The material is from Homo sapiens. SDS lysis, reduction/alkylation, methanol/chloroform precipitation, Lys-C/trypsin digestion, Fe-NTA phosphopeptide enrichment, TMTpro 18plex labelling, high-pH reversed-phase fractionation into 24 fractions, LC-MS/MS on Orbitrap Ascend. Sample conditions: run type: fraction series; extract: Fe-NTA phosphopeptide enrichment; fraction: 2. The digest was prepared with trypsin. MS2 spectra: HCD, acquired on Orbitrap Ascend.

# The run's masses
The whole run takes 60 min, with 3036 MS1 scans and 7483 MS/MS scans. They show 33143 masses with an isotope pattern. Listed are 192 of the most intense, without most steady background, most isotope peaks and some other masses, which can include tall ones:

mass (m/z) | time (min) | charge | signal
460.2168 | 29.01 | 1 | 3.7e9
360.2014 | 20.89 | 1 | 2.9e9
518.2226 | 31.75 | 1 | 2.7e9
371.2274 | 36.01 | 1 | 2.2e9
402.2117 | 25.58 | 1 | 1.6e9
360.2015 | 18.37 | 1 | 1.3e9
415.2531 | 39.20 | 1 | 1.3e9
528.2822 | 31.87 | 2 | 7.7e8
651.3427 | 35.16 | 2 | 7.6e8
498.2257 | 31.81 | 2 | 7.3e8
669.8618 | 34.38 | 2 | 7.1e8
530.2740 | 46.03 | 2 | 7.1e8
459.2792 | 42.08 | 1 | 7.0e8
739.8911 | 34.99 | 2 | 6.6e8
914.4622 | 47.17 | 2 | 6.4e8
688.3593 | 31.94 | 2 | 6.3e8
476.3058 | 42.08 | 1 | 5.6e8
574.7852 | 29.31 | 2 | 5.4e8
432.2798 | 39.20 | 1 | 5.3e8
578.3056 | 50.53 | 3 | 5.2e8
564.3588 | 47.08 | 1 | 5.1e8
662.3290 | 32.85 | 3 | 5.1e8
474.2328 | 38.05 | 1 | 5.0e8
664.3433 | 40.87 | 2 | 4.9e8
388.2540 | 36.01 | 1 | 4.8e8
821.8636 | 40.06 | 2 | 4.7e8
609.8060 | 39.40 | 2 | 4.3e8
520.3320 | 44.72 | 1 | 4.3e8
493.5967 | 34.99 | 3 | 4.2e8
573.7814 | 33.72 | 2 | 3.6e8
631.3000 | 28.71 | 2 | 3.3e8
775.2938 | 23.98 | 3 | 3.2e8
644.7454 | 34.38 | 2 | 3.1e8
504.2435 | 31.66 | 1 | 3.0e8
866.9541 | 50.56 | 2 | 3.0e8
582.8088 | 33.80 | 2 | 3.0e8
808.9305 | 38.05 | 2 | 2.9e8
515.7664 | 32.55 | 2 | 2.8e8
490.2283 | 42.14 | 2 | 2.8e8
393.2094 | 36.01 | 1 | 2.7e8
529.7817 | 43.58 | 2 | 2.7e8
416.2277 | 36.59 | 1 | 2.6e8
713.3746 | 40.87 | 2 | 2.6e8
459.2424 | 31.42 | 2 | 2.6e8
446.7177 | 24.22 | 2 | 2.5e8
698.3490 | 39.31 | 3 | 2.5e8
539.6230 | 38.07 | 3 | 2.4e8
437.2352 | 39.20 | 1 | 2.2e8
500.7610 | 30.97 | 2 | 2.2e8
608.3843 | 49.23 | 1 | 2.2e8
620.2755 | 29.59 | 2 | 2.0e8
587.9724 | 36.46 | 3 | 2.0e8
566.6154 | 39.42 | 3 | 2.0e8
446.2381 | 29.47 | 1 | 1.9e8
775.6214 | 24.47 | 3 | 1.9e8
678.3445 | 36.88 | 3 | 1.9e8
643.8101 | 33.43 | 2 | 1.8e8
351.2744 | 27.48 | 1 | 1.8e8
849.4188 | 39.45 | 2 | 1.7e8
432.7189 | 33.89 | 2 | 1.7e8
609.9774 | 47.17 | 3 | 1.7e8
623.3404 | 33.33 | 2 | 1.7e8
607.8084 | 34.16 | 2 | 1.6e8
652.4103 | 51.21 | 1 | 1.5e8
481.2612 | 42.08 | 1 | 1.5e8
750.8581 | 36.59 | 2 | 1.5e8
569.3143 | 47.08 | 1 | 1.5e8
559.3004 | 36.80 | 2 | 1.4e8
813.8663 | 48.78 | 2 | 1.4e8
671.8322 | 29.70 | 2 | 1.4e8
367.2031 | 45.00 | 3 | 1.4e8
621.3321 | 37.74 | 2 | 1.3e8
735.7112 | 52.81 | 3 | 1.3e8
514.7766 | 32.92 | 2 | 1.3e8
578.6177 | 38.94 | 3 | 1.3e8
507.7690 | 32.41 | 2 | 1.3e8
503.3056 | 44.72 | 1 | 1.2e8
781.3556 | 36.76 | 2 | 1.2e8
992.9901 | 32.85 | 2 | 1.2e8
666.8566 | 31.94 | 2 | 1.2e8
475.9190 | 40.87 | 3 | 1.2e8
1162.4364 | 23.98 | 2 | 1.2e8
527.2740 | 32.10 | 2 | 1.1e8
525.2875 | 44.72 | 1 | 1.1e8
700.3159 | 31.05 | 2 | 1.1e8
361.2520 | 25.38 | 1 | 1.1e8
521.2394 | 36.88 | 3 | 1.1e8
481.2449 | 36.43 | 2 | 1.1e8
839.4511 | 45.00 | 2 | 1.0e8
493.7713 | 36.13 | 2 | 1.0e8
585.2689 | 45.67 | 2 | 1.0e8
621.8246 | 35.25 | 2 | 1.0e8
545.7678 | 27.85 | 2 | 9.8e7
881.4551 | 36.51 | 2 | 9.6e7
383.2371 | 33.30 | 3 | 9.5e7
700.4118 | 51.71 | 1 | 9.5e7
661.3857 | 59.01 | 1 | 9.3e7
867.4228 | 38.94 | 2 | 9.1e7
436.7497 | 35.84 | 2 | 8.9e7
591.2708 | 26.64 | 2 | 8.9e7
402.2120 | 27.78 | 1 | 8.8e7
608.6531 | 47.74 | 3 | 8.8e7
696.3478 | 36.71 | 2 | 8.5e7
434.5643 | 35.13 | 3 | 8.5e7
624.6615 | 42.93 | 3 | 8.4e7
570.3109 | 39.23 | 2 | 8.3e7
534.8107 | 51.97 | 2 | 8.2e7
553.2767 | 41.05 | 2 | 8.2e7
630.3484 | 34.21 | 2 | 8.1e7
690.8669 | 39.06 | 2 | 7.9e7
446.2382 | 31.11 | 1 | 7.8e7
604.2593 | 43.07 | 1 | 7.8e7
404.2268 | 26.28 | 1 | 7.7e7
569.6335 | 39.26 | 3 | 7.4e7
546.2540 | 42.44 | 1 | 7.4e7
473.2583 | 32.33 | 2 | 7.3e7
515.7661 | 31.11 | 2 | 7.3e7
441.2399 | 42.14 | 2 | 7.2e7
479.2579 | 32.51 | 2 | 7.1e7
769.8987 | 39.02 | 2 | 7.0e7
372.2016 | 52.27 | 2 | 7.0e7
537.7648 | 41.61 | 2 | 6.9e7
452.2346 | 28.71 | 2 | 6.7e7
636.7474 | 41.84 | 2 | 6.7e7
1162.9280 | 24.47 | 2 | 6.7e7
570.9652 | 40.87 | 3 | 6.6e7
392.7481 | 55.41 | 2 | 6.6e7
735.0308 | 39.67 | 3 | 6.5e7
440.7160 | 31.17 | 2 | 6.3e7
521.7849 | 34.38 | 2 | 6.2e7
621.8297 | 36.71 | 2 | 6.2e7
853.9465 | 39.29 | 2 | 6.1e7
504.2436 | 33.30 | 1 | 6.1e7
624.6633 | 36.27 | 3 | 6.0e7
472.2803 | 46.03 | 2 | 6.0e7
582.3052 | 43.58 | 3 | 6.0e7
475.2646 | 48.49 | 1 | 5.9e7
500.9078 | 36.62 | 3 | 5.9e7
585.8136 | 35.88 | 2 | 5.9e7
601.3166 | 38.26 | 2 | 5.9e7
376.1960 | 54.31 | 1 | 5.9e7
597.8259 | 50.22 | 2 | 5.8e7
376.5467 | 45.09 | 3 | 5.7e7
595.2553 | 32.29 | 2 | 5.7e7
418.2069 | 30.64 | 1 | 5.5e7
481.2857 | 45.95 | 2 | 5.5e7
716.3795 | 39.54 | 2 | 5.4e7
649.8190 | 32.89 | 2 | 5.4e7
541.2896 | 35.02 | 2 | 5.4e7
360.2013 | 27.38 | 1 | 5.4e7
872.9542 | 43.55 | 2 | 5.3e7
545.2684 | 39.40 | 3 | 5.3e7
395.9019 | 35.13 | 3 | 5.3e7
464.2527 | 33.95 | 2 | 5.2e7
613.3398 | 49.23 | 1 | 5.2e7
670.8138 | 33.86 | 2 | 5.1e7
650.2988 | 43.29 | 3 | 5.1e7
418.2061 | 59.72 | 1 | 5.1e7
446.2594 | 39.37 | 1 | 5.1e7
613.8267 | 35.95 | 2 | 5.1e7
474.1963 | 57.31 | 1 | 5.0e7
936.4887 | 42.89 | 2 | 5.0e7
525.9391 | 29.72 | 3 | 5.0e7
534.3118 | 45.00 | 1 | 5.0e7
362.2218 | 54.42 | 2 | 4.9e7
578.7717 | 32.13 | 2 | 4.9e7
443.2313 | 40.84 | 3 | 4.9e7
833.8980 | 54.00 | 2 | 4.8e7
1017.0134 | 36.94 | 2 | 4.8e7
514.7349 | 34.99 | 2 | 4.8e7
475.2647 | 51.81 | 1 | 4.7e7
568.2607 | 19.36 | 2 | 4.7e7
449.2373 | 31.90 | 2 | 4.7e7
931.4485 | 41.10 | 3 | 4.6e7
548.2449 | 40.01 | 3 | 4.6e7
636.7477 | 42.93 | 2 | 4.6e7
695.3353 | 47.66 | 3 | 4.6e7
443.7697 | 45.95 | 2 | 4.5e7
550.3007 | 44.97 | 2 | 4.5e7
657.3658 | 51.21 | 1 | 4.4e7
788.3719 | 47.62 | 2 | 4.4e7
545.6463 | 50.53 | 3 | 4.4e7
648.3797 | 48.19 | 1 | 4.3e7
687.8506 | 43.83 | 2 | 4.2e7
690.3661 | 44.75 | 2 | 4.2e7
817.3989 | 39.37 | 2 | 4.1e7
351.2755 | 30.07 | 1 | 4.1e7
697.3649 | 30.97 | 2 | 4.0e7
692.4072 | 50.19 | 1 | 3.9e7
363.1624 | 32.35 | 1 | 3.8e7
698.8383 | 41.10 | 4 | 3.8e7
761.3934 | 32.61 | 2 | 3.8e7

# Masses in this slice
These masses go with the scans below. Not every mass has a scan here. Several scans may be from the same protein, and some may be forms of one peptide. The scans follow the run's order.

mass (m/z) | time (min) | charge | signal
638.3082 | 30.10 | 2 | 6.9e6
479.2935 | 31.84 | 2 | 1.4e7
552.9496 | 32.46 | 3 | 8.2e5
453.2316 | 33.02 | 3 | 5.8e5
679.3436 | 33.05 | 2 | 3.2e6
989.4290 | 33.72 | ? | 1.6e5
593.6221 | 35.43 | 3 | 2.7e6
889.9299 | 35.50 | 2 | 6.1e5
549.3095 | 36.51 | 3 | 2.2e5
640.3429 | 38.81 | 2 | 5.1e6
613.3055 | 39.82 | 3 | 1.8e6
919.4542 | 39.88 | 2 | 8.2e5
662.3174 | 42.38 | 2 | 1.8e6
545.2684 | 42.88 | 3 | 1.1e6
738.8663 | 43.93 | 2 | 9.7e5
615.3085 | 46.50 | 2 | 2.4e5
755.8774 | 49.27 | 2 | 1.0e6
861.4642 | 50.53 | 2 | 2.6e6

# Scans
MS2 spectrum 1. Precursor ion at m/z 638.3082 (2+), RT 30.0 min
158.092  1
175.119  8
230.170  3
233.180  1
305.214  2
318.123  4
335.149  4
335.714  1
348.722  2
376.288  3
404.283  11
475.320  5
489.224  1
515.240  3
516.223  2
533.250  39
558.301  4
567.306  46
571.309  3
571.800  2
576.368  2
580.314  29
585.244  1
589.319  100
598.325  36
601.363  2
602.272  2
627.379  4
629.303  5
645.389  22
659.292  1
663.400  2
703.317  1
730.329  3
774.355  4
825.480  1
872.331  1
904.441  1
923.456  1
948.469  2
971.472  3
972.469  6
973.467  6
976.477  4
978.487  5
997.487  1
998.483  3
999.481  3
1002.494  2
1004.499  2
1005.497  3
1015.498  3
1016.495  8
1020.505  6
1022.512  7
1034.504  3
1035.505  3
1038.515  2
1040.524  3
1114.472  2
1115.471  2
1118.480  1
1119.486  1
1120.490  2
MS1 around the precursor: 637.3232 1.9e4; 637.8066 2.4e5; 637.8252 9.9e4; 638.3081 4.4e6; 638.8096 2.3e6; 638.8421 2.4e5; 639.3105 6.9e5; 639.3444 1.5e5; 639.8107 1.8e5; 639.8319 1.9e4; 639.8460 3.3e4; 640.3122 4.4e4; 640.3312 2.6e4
Sequence: [TMTpro]-VATS[Phospho]PTC[Carbamidomethyl]R (99%)
From: Protein inturned (INTU, Q9ULD6)
Peak identities:
* 589.319 = precursor-H3PO4²⁺
* 533.250 = y4
* 645.389 = b4-H3PO4
* 404.283 = b1
* 175.119 = y1
* 629.303 = precursor-H2O²⁺
* 475.320 = b2
* 335.149 = y2
* 774.355 = y7-H3PO4
* 318.123 = y2-NH3
* 376.288 = a1
* 515.240 = y4-H2O
* 516.223 = y4-NH3
* 576.368 = b3
* 305.214 = cleaved tag
* 602.272 = y5-H3PO4
* 158.092 = y1-NH3
* 872.331 = y7
* 703.317 = y6-H3PO4
* 923.456 = b6-H2O

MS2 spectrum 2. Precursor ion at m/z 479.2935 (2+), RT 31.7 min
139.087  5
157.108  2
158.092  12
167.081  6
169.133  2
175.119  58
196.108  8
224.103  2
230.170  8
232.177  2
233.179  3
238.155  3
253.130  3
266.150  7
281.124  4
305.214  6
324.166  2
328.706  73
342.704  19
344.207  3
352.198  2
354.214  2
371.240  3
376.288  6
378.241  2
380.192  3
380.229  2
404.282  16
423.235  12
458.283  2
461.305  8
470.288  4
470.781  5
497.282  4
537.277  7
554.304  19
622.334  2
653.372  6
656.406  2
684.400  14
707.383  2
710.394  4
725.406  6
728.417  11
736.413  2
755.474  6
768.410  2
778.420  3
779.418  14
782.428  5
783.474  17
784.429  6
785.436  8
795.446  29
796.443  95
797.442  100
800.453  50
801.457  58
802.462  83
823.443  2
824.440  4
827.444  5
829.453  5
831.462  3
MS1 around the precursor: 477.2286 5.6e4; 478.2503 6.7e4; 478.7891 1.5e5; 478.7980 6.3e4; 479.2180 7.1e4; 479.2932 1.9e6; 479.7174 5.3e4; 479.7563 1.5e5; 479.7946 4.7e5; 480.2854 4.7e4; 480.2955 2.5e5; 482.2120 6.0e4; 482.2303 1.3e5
Sequence: [TMTpro]-VGGS[Dehydrated]PVR (90%)
From: Protein phosphatase 1 regulatory subunit 16A (PPP1R16A, Q96I34)
Peak identities:
* 175.119 = y1
* 554.304 = y6
* 783.474 = b6
* 404.282 = b1
* 684.400 = b5
* 158.092 = y1-NH3
* 423.235 = y4-NH3
* 461.305 = b2
* 537.277 = y6-NH3
* 266.150 = S[Dehydrated]PV internal
* 376.288 = a1
* 755.474 = a6
* 305.214 = cleaved tag
* 470.781 = precursor-NH3²⁺
* 281.124 = GGS[Dehydrated]P internal
* 470.288 = precursor-H2O²⁺
* 497.282 = y5
* 371.240 = y3
* 354.214 = y3-NH3
* 656.406 = a5
* 157.108 = y1-H2O
* 224.103 = GS[Dehydrated]P internal

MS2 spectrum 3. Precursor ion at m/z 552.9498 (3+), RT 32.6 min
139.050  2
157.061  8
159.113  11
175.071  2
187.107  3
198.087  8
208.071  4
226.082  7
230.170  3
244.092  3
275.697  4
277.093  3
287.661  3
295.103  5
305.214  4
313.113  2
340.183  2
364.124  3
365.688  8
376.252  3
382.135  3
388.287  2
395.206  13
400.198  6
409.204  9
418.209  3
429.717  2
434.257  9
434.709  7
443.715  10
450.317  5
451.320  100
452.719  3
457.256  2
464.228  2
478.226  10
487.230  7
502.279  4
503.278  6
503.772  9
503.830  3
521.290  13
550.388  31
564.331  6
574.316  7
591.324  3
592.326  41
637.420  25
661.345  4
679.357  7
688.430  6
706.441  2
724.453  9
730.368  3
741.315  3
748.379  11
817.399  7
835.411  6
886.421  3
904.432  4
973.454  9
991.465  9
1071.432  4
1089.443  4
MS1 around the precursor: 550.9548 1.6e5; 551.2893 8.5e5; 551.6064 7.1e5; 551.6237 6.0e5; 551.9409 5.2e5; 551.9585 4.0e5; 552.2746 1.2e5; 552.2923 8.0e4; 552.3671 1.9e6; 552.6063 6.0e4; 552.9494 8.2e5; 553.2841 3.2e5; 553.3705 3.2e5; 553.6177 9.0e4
Sequence: [TMTpro]-ESASS[Phospho]SSSVK[TMTpro] (65%); alternatively [TMTpro]-ESASSS[Phospho]SSVK[TMTpro] (35%)
Same sequence; the site is what is uncertain.
From: DNA methyltransferase 1-associated protein 1 (DMAP1, Q9NPF5)
Peak identities, taking the likeliest candidate:
* 451.320 = y1
* 592.326 = b3
* 550.388 = y2
* 637.420 = y3
* 521.290 = b2
* 159.113 = SV-CO internal
* 748.379 = b5-H3PO4
* 434.257 = b1
* 724.453 = y4
* 157.061 = SS-H2O internal
* 679.357 = b4
* 574.316 = b3-H2O
* 503.278 = b2-H2O
* 835.411 = b6-H3PO4
* 564.331 = a3
* 305.214 = cleaved tag
* 661.345 = b4-H2O
* 1089.443 = b8-H2O
* 275.697 = y2²⁺
* 187.107 = SV internal
* 175.071 = SS internal
* 706.441 = y4-H2O

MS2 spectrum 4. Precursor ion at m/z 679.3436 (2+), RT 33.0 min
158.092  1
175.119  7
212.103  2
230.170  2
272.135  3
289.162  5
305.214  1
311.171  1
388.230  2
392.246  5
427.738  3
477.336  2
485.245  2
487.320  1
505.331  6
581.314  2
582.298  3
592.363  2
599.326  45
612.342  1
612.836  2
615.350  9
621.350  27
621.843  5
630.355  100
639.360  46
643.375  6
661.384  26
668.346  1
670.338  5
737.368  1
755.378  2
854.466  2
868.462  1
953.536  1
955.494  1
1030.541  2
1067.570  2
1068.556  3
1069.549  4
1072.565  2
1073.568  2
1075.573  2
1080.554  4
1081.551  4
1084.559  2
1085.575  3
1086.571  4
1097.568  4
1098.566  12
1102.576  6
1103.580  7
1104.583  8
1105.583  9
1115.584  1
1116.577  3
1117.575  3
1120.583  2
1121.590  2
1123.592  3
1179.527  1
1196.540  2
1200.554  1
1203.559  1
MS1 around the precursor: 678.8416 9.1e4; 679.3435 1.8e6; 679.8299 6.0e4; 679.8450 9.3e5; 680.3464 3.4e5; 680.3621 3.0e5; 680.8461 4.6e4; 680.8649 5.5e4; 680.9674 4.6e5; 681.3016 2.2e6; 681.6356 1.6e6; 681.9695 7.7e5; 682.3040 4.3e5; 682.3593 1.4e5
Sequence: [TMTpro]-SISS[Phospho]PNVNR (99%)
From: Kinesin-like protein KIF13B (KIF13B, Q9NQT8)
Peak identities:
* 630.355 = precursor-H3PO4²⁺
* 599.326 = y5
* 661.384 = b4-H3PO4
* 175.119 = y1
* 505.331 = b2
* 670.338 = precursor-H2O²⁺
* 289.162 = y2
* 392.246 = b1
* 272.135 = y2-NH3
* 582.298 = y5-NH3
* 212.103 = PN internal
* 388.230 = y3
* 592.363 = b3
* 755.378 = y7-H3PO4
* 477.336 = a2
* 485.245 = y4-NH3
* 668.346 = y6-H3PO4
* 158.092 = y1-NH3
* 868.462 = y8-H3PO4
* 487.320 = b2-H2O
* 305.214 = cleaved tag
* 311.171 = PNV internal

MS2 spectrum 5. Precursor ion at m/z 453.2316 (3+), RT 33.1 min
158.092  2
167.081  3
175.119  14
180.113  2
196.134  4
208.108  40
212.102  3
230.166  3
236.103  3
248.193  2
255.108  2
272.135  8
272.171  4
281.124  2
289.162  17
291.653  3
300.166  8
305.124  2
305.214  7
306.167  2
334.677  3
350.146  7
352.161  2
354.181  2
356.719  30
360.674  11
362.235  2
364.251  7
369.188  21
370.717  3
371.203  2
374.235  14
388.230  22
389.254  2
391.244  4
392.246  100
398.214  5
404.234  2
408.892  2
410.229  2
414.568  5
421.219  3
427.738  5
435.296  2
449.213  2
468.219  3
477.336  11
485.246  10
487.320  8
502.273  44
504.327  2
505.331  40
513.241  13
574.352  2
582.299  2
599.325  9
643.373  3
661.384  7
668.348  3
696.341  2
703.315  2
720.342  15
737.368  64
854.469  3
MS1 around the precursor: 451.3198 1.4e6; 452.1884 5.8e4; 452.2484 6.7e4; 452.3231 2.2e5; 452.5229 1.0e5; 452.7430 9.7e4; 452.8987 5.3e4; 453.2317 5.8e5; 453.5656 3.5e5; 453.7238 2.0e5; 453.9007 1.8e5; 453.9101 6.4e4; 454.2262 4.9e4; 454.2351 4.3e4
Same neutral mass as scan 4, at another charge and at about the same time. The peaks in common include scan 4's b1, b2, y1, y2, y3 and y5.
Sequence: [TMTpro]-SISS[Phospho]PNVNR (90%); alternatively [TMTpro]-SIS[Phospho]SPNVNR (10%)
Same sequence; the site is what is uncertain.
From: Kinesin-like protein KIF13B (KIF13B, Q9NQT8)
Peak identities, taking the likeliest candidate:
* 392.246 = b1
* 502.273 = y4
* 505.331 = b2
* 388.230 = y3
* 289.162 = y2
* 175.119 = y1
* 477.336 = a2
* 485.246 = y4-NH3
* 599.325 = y5
* 300.166 = y5²⁺
* 487.320 = b2-H2O
* 272.135 = y2-NH3
* 364.251 = a1
* 661.384 = b4-H3PO4
* 305.214 = cleaved tag
* 334.677 = y6-H3PO4²⁺
* 291.653 = y5-NH3²⁺
* 668.348 = y6-H3PO4
* 212.102 = PN internal
* 158.092 = y1-NH3
* 574.352 = b3-H2O
* 371.203 = y3-NH3
* 582.299 = y5-NH3

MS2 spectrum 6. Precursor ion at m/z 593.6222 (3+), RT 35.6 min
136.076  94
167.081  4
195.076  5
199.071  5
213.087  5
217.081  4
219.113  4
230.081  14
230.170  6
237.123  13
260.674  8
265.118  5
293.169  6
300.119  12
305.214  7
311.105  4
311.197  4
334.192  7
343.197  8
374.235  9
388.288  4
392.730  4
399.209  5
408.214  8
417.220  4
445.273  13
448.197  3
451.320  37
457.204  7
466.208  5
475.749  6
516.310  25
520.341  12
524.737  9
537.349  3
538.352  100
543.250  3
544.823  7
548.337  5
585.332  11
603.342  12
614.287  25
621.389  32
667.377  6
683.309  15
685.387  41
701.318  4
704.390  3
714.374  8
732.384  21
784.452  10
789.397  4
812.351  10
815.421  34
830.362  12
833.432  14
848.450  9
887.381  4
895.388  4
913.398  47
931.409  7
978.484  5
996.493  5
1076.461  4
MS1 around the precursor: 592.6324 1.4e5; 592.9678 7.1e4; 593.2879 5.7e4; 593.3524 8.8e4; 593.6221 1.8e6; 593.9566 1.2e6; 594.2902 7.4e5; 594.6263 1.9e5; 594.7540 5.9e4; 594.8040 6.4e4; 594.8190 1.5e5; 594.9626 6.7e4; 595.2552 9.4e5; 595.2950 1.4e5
Sequence: [TMTpro]-S[Phospho]AASETYM[Oxidation]SK[TMTpro] (99%)
From: SLIT-ROBO Rho GTPase-activating protein 3 (SRGAP3, O43295)
Peak identities:
* 538.352 = y2
* 136.076 = imm. Y
* 913.398 = b6-H2O
* 685.387 = y3
* 451.320 = y1
* 621.389 = y3-CH4SO
* 516.310 = b3-H3PO4
* 614.287 = b3
* 732.384 = b5-H3PO4
* 683.309 = b4-H2O
* 833.432 = b6-H3PO4
* 445.273 = b2-H3PO4
* 237.123 = TY-CO internal
* 520.341 = y2-H2O
* 603.342 = b4-H3PO4
* 830.362 = b5
* 784.452 = y4-CH4SO
* 812.351 = b5-H2O
* 848.450 = y4
* 260.674 = y2-H2O²⁺
* 343.197 = y3²⁺
* 334.192 = y3-H2O²⁺
* 305.214 = cleaved tag
* 931.409 = b6
* 667.377 = y3-H2O
* 199.071 = SE-H2O internal
* 996.493 = b7-H3PO4
* 265.118 = TY internal
* 1076.461 = b7-H2O
* 311.105 = YM[Oxidation] internal
* 311.197 = y3-CH4SO²⁺
* 217.081 = SE internal
* 701.318 = b4
* 543.250 = b2

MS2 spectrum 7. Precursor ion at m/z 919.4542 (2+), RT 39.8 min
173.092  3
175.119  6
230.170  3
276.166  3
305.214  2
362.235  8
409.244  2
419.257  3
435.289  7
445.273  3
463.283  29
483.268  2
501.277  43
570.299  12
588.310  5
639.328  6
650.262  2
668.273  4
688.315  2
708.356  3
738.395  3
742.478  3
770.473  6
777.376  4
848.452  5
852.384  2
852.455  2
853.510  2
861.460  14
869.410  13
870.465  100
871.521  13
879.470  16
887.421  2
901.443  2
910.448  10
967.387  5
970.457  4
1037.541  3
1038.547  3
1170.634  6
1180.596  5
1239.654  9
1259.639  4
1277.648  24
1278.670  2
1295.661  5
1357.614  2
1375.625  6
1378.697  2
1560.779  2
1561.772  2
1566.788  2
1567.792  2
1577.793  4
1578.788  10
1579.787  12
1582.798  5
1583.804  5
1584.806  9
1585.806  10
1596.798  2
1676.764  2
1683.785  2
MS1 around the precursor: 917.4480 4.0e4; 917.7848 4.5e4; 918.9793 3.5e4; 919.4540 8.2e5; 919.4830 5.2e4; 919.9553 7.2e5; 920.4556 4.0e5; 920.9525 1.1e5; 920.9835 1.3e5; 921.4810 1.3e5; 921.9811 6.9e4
Sequence: [TMTpro]-GTPPLTPSDS[Phospho]PQTR (99%)
From: Zinc finger CCHC domain-containing protein 8 (ZCCHC8, Q6NZY4)
Peak identities:
* 870.465 = precursor-H3PO4²⁺
* 501.277 = y4
* 463.283 = b2
* 1277.648 = y12-H3PO4
* 869.410 = y8-H3PO4
* 871.521 = b6
* 570.299 = y5-H3PO4
* 910.448 = precursor-H2O²⁺
* 1239.654 = b10-H3PO4
* 362.235 = b1
* 435.289 = a2
* 175.119 = y1
* 770.473 = b5
* 1375.625 = y12
* 1170.634 = b9
* 639.328 = y12-H3PO4²⁺
* 1180.596 = y11-H3PO4
* 967.387 = y8
* 970.457 = y9-H3PO4
* 668.273 = y5
* 276.166 = y2
* 742.478 = a5
* 445.273 = b2-H2O
* 1357.614 = y12-H2O
* 409.244 = TPPL internal
* 853.510 = b6-H2O
* 1378.697 = y13-H3PO4
* 688.315 = y12²⁺
* 305.214 = cleaved tag
* 483.268 = y4-H2O
* 650.262 = y5-H2O

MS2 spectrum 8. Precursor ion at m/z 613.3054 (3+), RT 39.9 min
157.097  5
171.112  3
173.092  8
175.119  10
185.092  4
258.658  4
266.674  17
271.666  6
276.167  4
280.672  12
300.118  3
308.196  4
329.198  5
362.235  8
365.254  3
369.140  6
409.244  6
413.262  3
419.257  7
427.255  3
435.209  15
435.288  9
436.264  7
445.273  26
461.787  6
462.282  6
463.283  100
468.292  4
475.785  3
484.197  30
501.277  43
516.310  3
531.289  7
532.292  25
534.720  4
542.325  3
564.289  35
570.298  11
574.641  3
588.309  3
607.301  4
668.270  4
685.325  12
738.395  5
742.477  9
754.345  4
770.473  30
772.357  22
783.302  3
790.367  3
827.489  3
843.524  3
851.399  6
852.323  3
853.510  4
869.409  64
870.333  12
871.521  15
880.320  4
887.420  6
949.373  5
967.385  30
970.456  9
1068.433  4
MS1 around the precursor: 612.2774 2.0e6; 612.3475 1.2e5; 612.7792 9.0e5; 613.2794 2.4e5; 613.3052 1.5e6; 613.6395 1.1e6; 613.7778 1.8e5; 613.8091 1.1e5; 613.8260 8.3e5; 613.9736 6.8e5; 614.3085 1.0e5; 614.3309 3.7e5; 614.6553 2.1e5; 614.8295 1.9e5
Same neutral mass as scan 7, at another charge and at about the same time. Shared peaks include scan 7's b2, b5, b6, y1, y2, y4, y5 and y8.
Sequence: [TMTpro]-GTPPLTPSDS[Phospho]PQTR (99%)
From: Zinc finger CCHC domain-containing protein 8 (ZCCHC8, Q6NZY4)
Peak identities:
* 463.283 = b2
* 869.409 = y8-H3PO4
* 501.277 = y4
* 484.197 = y8²⁺
* 967.385 = y8
* 770.473 = b5
* 445.273 = b2-H2O
* 772.357 = y7-H3PO4
* 435.209 = y8-H3PO4²⁺
* 871.521 = b6
* 870.333 = y7
* 685.325 = y6-H3PO4
* 570.298 = y5-H3PO4
* 175.119 = y1
* 435.288 = a2
* 970.456 = y9-H3PO4
* 742.477 = a5
* 362.235 = b1
* 409.244 = TPPL internal
* 157.097 = PS-CO internal
* 949.373 = y8-H2O
* 1068.433 = y9
* 276.167 = y2
* 607.301 = precursor-H2O³⁺
* 668.270 = y5
* 185.092 = PS internal
* 308.196 = PPL internal
* 534.720 = y9²⁺
* 853.510 = b6-H2O
* 843.524 = a6
* 783.302 = y6
* 852.323 = y7-H2O
* 300.118 = PSD internal
* 542.325 = b3-H2O

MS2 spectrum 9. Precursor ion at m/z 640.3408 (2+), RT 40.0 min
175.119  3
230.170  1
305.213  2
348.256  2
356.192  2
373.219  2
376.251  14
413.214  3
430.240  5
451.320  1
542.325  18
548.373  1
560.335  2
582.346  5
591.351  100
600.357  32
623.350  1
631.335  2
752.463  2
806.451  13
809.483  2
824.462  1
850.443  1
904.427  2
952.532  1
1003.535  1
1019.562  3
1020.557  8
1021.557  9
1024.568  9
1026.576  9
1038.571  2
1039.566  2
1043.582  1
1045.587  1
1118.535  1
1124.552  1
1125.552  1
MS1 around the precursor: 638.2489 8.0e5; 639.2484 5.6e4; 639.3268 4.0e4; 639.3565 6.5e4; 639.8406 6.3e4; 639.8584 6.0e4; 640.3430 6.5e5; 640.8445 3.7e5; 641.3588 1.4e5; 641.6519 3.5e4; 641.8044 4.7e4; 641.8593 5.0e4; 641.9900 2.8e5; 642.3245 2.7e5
Sequence: [TMTpro]-APS[Phospho]PLGPTR (85%); alternatively another sequence or form (15%)
From: Fanconi anemia core complex-associated protein 100 (FAAP100, Q0VG06)
Peak identities:
* 591.351 = precursor-H3PO4²⁺
* 542.325 = b3-H3PO4
* 376.251 = b1
* 806.451 = y8-H3PO4
* 430.240 = y4
* 413.214 = y4-NH3
* 175.119 = y1
* 348.256 = a1
* 631.335 = precursor-H2O²⁺
* 752.463 = b5-H3PO4
* 904.427 = y8
* 809.483 = b6-H3PO4
* 356.192 = y3-NH3
* 305.213 = cleaved tag
* 373.219 = y3
* 623.350 = y6-NH3
* 850.443 = b5

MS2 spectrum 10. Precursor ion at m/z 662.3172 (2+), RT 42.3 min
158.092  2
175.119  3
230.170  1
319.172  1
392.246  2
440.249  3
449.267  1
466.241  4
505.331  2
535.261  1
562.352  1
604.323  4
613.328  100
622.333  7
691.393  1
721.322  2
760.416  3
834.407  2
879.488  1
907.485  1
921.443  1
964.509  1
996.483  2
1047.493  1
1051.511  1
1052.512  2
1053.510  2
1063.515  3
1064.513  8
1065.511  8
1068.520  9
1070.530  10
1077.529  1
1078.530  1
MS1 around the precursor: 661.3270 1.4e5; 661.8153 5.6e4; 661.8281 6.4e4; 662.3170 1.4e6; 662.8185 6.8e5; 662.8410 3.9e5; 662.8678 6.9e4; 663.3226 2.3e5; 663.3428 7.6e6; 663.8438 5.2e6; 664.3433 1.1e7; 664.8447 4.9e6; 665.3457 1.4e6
Sequence: unknown

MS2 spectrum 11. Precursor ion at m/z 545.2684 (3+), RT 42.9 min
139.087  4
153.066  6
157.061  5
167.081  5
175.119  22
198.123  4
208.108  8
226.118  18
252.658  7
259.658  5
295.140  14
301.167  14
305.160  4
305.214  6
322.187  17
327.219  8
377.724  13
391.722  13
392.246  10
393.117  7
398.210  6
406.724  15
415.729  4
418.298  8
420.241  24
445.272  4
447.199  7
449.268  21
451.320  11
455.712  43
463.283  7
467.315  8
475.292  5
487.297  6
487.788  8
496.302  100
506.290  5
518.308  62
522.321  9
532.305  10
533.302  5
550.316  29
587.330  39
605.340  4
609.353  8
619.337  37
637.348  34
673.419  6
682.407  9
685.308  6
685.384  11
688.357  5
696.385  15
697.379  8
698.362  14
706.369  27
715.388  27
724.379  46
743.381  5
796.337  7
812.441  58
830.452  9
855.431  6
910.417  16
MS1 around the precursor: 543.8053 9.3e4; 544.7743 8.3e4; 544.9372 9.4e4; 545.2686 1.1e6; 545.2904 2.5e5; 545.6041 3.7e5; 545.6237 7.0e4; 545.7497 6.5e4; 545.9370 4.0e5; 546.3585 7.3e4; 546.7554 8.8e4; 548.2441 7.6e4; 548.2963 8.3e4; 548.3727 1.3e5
Sequence: [TMTpro]-SGTSSPQS[Phospho]PVFR (99%)
From: Actin filament-associated protein 1 (AFAP1, Q8N556)
Peak identities:
* 518.308 = y4
* 812.441 = y7-H3PO4
* 724.379 = b5
* 455.712 = y7²⁺
* 587.330 = y5-H3PO4
* 619.337 = b4-H2O
* 637.348 = b4
* 550.316 = b3
* 715.388 = y6-H3PO4
* 706.369 = b5-H2O
* 175.119 = y1
* 449.268 = b2
* 226.118 = PQ internal
* 322.187 = y2
* 910.417 = y7
* 406.724 = y7-H3PO4²⁺
* 696.385 = a5
* 532.305 = b3-H2O
* 392.246 = b1
* 522.321 = a3
* 609.353 = a4
* 447.199 = y7-NH3²⁺
* 796.337 = y6-NH3
* 393.117 = PQS[Phospho] internal
* 305.214 = cleaved tag
* 685.308 = y5
* 259.658 = y4²⁺
* 305.160 = y2-NH3
* 198.123 = PQ-CO internal

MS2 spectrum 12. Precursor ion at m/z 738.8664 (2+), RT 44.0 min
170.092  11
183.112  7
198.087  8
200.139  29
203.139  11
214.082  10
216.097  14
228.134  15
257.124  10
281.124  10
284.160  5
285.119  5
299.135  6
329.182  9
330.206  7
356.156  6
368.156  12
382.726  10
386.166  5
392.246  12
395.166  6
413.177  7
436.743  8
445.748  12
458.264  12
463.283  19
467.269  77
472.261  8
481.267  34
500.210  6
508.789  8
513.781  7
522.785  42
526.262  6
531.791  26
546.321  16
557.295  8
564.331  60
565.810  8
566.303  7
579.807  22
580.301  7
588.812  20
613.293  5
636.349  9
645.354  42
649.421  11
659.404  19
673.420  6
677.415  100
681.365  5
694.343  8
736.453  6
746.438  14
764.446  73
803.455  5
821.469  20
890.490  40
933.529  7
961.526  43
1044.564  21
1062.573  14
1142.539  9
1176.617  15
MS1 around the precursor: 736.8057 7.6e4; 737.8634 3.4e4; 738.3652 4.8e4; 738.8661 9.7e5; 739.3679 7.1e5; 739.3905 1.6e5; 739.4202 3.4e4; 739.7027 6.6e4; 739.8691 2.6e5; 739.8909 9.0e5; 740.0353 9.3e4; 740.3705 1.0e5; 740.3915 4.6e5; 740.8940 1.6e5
Sequence: [TMTpro]-SATLSGS[Phospho]ATNLA (99%)
From: Kinesin-like protein KIF13B (KIF13B, Q9NQT8)
Peak identities:
* 677.415 = b4
* 764.446 = b5
* 564.331 = b3
* 961.526 = b8-H3PO4
* 890.490 = b7-H3PO4
* 200.139 = NL-CO internal
* 821.469 = b6
* 659.404 = b4-H2O
* 463.283 = b2
* 546.321 = b3-H2O
* 1176.617 = b10-H3PO4
* 228.134 = NL internal
* 746.438 = b5-H2O
* 216.097 = TN internal
* 1062.573 = b9-H3PO4
* 392.246 = b1
* 649.421 = a4
* 203.139 = y2
* 1142.539 = b9-H2O
* 329.182 = TNL internal
* 198.087 = TN-H2O internal
* 736.453 = a5
* 803.455 = b6-H2O

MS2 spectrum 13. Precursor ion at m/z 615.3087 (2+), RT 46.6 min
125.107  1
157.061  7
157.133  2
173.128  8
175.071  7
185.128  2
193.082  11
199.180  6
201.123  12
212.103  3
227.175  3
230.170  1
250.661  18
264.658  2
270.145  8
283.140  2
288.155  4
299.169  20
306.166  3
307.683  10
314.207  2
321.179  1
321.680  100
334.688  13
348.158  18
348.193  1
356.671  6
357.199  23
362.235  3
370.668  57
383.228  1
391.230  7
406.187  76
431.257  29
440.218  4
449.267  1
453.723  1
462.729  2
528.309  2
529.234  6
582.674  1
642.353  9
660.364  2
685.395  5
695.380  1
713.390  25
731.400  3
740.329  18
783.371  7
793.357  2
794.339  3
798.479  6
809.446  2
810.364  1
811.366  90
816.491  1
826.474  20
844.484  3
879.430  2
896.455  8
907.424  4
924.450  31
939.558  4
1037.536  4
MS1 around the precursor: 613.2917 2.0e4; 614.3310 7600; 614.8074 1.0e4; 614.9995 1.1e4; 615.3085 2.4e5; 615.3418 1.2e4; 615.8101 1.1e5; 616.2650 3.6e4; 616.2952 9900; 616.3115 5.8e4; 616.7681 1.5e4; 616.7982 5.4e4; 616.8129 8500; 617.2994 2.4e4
Sequence: [TMTpro]-GS[Phospho]PNALLSS (99%)
From: Mastermind-like domain-containing protein 1 (MAMLD1, Q13495)
Peak identities:
* 811.366 = b5
* 924.450 = b6
* 431.257 = b2-H3PO4
* 713.390 = b5-H3PO4
* 299.169 = NAL internal
* 826.474 = b6-H3PO4
* 740.329 = b4
* 193.082 = y2
* 642.353 = b4-H3PO4
* 896.455 = a6
* 783.371 = a5
* 175.071 = y2-H2O
* 529.234 = b2
* 288.155 = y3-H2O
* 939.558 = b7-H3PO4
* 1037.536 = b7
* 907.424 = b6-NH3
* 306.166 = y3
* 794.339 = b5-NH3
* 362.235 = b1
* 314.207 = LLS internal
* 793.357 = b5-H2O
* 283.140 = PNA internal
* 528.309 = b3-H3PO4

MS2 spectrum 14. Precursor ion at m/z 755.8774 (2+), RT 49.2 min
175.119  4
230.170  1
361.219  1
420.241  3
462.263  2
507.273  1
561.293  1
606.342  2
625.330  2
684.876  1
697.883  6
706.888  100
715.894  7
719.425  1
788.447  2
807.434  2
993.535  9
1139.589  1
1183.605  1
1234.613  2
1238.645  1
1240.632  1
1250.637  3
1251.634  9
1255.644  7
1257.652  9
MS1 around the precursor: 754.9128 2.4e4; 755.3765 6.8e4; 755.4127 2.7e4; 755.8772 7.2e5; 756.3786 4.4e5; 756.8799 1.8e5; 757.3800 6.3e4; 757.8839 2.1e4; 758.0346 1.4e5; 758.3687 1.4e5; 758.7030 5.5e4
Sequence: [TMTpro]-DSVLS[Phospho]YTSVR (99%)
From: Phosphatidylinositol 3,4,5-trisphosphate-dependent Rac exchanger 1 protein (PREX1, Q8TCU6)
Peak identities:
* 706.888 = precursor-H3PO4²⁺
* 993.535 = y9-H3PO4
* 175.119 = y1
* 420.241 = b1
* 625.330 = y5
* 462.263 = y4
* 788.447 = b5-H3PO4
* 606.342 = b3
* 807.434 = y7-H3PO4
* 507.273 = b2
* 719.425 = b4
* 1139.589 = b8-H3PO4
* 361.219 = y3

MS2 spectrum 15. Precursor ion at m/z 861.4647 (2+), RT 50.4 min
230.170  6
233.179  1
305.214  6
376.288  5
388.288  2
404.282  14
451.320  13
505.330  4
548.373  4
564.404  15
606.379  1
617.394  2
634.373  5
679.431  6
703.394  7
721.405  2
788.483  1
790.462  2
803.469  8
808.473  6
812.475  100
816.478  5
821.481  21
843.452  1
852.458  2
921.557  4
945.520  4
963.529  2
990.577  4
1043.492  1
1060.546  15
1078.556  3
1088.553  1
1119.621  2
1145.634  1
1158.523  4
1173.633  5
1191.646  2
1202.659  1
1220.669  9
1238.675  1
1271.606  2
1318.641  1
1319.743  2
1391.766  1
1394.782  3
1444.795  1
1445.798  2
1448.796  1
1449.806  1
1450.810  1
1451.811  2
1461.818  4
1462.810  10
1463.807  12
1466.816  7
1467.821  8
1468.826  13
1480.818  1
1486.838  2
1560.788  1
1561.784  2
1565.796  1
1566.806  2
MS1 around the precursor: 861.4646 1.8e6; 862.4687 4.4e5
Sequence: [TMTpro]-VTES[Phospho]IEDIK[TMTpro] (99%)
From: Zinc finger MYM-type protein 4 (ZMYM4, Q5VZL5)
Peak identities:
* 812.475 = precursor-H3PO4²⁺
* 564.404 = y2
* 1060.546 = b7-H3PO4
* 404.282 = b1
* 451.320 = y1
* 1220.669 = y8-H3PO4
* 703.394 = b4-H3PO4
* 305.214 = cleaved tag
* 679.431 = y3
* 808.473 = y4
* 634.373 = b3
* 816.478 = b5-H3PO4
* 1173.633 = b8-H3PO4
* 376.288 = a1
* 990.577 = y6-H3PO4
* 1158.523 = b7
* 921.557 = y5
* 505.330 = b2
* 945.520 = b6-H3PO4
* 790.462 = y4-H2O
* 852.458 = precursor-H2O²⁺
* 1119.621 = y7-H3PO4
* 1271.606 = b8
* 1043.492 = b6
* 606.379 = a3
* 1318.641 = y8
* 1088.553 = y6

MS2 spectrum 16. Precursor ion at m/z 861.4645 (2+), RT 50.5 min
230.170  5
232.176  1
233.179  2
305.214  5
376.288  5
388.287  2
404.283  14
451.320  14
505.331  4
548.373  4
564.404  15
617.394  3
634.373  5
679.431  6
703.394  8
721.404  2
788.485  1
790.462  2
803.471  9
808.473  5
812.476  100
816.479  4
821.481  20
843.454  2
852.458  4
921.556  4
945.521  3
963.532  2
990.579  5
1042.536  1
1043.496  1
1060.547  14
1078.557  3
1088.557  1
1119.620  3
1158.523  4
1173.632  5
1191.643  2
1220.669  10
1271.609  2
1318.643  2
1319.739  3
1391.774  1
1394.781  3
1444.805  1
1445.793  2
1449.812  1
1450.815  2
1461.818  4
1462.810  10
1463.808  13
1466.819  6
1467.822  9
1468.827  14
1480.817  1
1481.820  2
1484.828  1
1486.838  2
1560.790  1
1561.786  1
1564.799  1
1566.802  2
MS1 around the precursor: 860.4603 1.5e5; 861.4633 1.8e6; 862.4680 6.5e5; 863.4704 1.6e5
Same precursor as scan 15 and at about the same time. The peaks in common include that scan's b8, y1, y2, y3, y4, y5, y6 and y8.
Sequence: [TMTpro]-VTES[Phospho]IEDIK[TMTpro] (99%)
From: Zinc finger MYM-type protein 4 (ZMYM4, Q5VZL5)
Peak identities:
* 812.476 = precursor-H3PO4²⁺
* 564.404 = y2
* 1060.547 = b7-H3PO4
* 404.283 = b1
* 451.320 = y1
* 1220.669 = y8-H3PO4
* 703.394 = b4-H3PO4
* 679.431 = y3
* 808.473 = y4
* 1173.632 = b8-H3PO4
* 376.288 = a1
* 990.579 = y6-H3PO4
* 634.373 = b3
* 305.214 = cleaved tag
* 816.479 = b5-H3PO4
* 1158.523 = b7
* 921.556 = y5
* 852.458 = precursor-H2O²⁺
* 505.331 = b2
* 1119.620 = y7-H3PO4
* 945.521 = b6-H3PO4
* 1271.609 = b8
* 1318.643 = y8
* 790.462 = y4-H2O
* 1043.496 = b6
* 1088.557 = y6

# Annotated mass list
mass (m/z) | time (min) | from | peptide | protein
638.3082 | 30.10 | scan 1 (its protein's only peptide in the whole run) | [TMTpro]-VATS[Phospho]PTC[Carbamidomethyl]R | INTU (rests on one peptide)
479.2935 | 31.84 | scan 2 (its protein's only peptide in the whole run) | [TMTpro]-VGGS[Dehydrated]PVR | PPP1R16A (rests on one peptide)
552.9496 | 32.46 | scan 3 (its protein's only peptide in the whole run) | [TMTpro]-ESASS[Phospho]SSSVK[TMTpro] (site uncertain) | DMAP1 (rests on one peptide)
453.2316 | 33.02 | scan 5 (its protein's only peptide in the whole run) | [TMTpro]-SISS[Phospho]PNVNR (site uncertain) | KIF13B (rests on one peptide)
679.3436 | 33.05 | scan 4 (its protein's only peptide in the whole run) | [TMTpro]-SISS[Phospho]PNVNR | KIF13B (rests on one peptide)
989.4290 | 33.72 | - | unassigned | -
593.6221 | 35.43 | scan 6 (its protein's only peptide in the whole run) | [TMTpro]-S[Phospho]AASETYM[Oxidation]SK[TMTpro] | SRGAP3 (rests on one peptide)
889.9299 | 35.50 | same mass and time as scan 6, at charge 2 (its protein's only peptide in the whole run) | [TMTpro]-S[Phospho]AASETYM[Oxidation]SK[TMTpro] | SRGAP3 (rests on one peptide)
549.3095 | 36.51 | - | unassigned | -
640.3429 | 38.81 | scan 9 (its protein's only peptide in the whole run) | [TMTpro]-APS[Phospho]PLGPTR | FAAP100 (rests on one peptide)
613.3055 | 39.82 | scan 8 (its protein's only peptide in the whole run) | [TMTpro]-GTPPLTPSDS[Phospho]PQTR | ZCCHC8 (rests on one peptide)
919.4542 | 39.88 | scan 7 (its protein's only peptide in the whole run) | [TMTpro]-GTPPLTPSDS[Phospho]PQTR | ZCCHC8 (rests on one peptide)
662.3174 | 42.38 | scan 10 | unassigned | -
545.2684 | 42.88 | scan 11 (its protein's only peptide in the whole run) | [TMTpro]-SGTSSPQS[Phospho]PVFR | AFAP1 (rests on one peptide)
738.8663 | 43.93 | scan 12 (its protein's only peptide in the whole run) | [TMTpro]-SATLSGS[Phospho]ATNLA | KIF13B (rests on one peptide)
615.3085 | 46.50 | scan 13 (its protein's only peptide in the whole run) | [TMTpro]-GS[Phospho]PNALLSS | MAMLD1 (rests on one peptide)
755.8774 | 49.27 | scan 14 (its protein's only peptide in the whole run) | [TMTpro]-DSVLS[Phospho]YTSVR | PREX1 (rests on one peptide)
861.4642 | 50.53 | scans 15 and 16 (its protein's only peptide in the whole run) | [TMTpro]-VTES[Phospho]IEDIK[TMTpro] | ZMYM4 (rests on one peptide)

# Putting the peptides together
- Scans 4, 5 and 12: 2 peptides of Kinesin-like protein KIF13B (KIF13B, Q9NQT8). These scans cover residues 1379-1387 and 1791-1802 of its 1826 residues.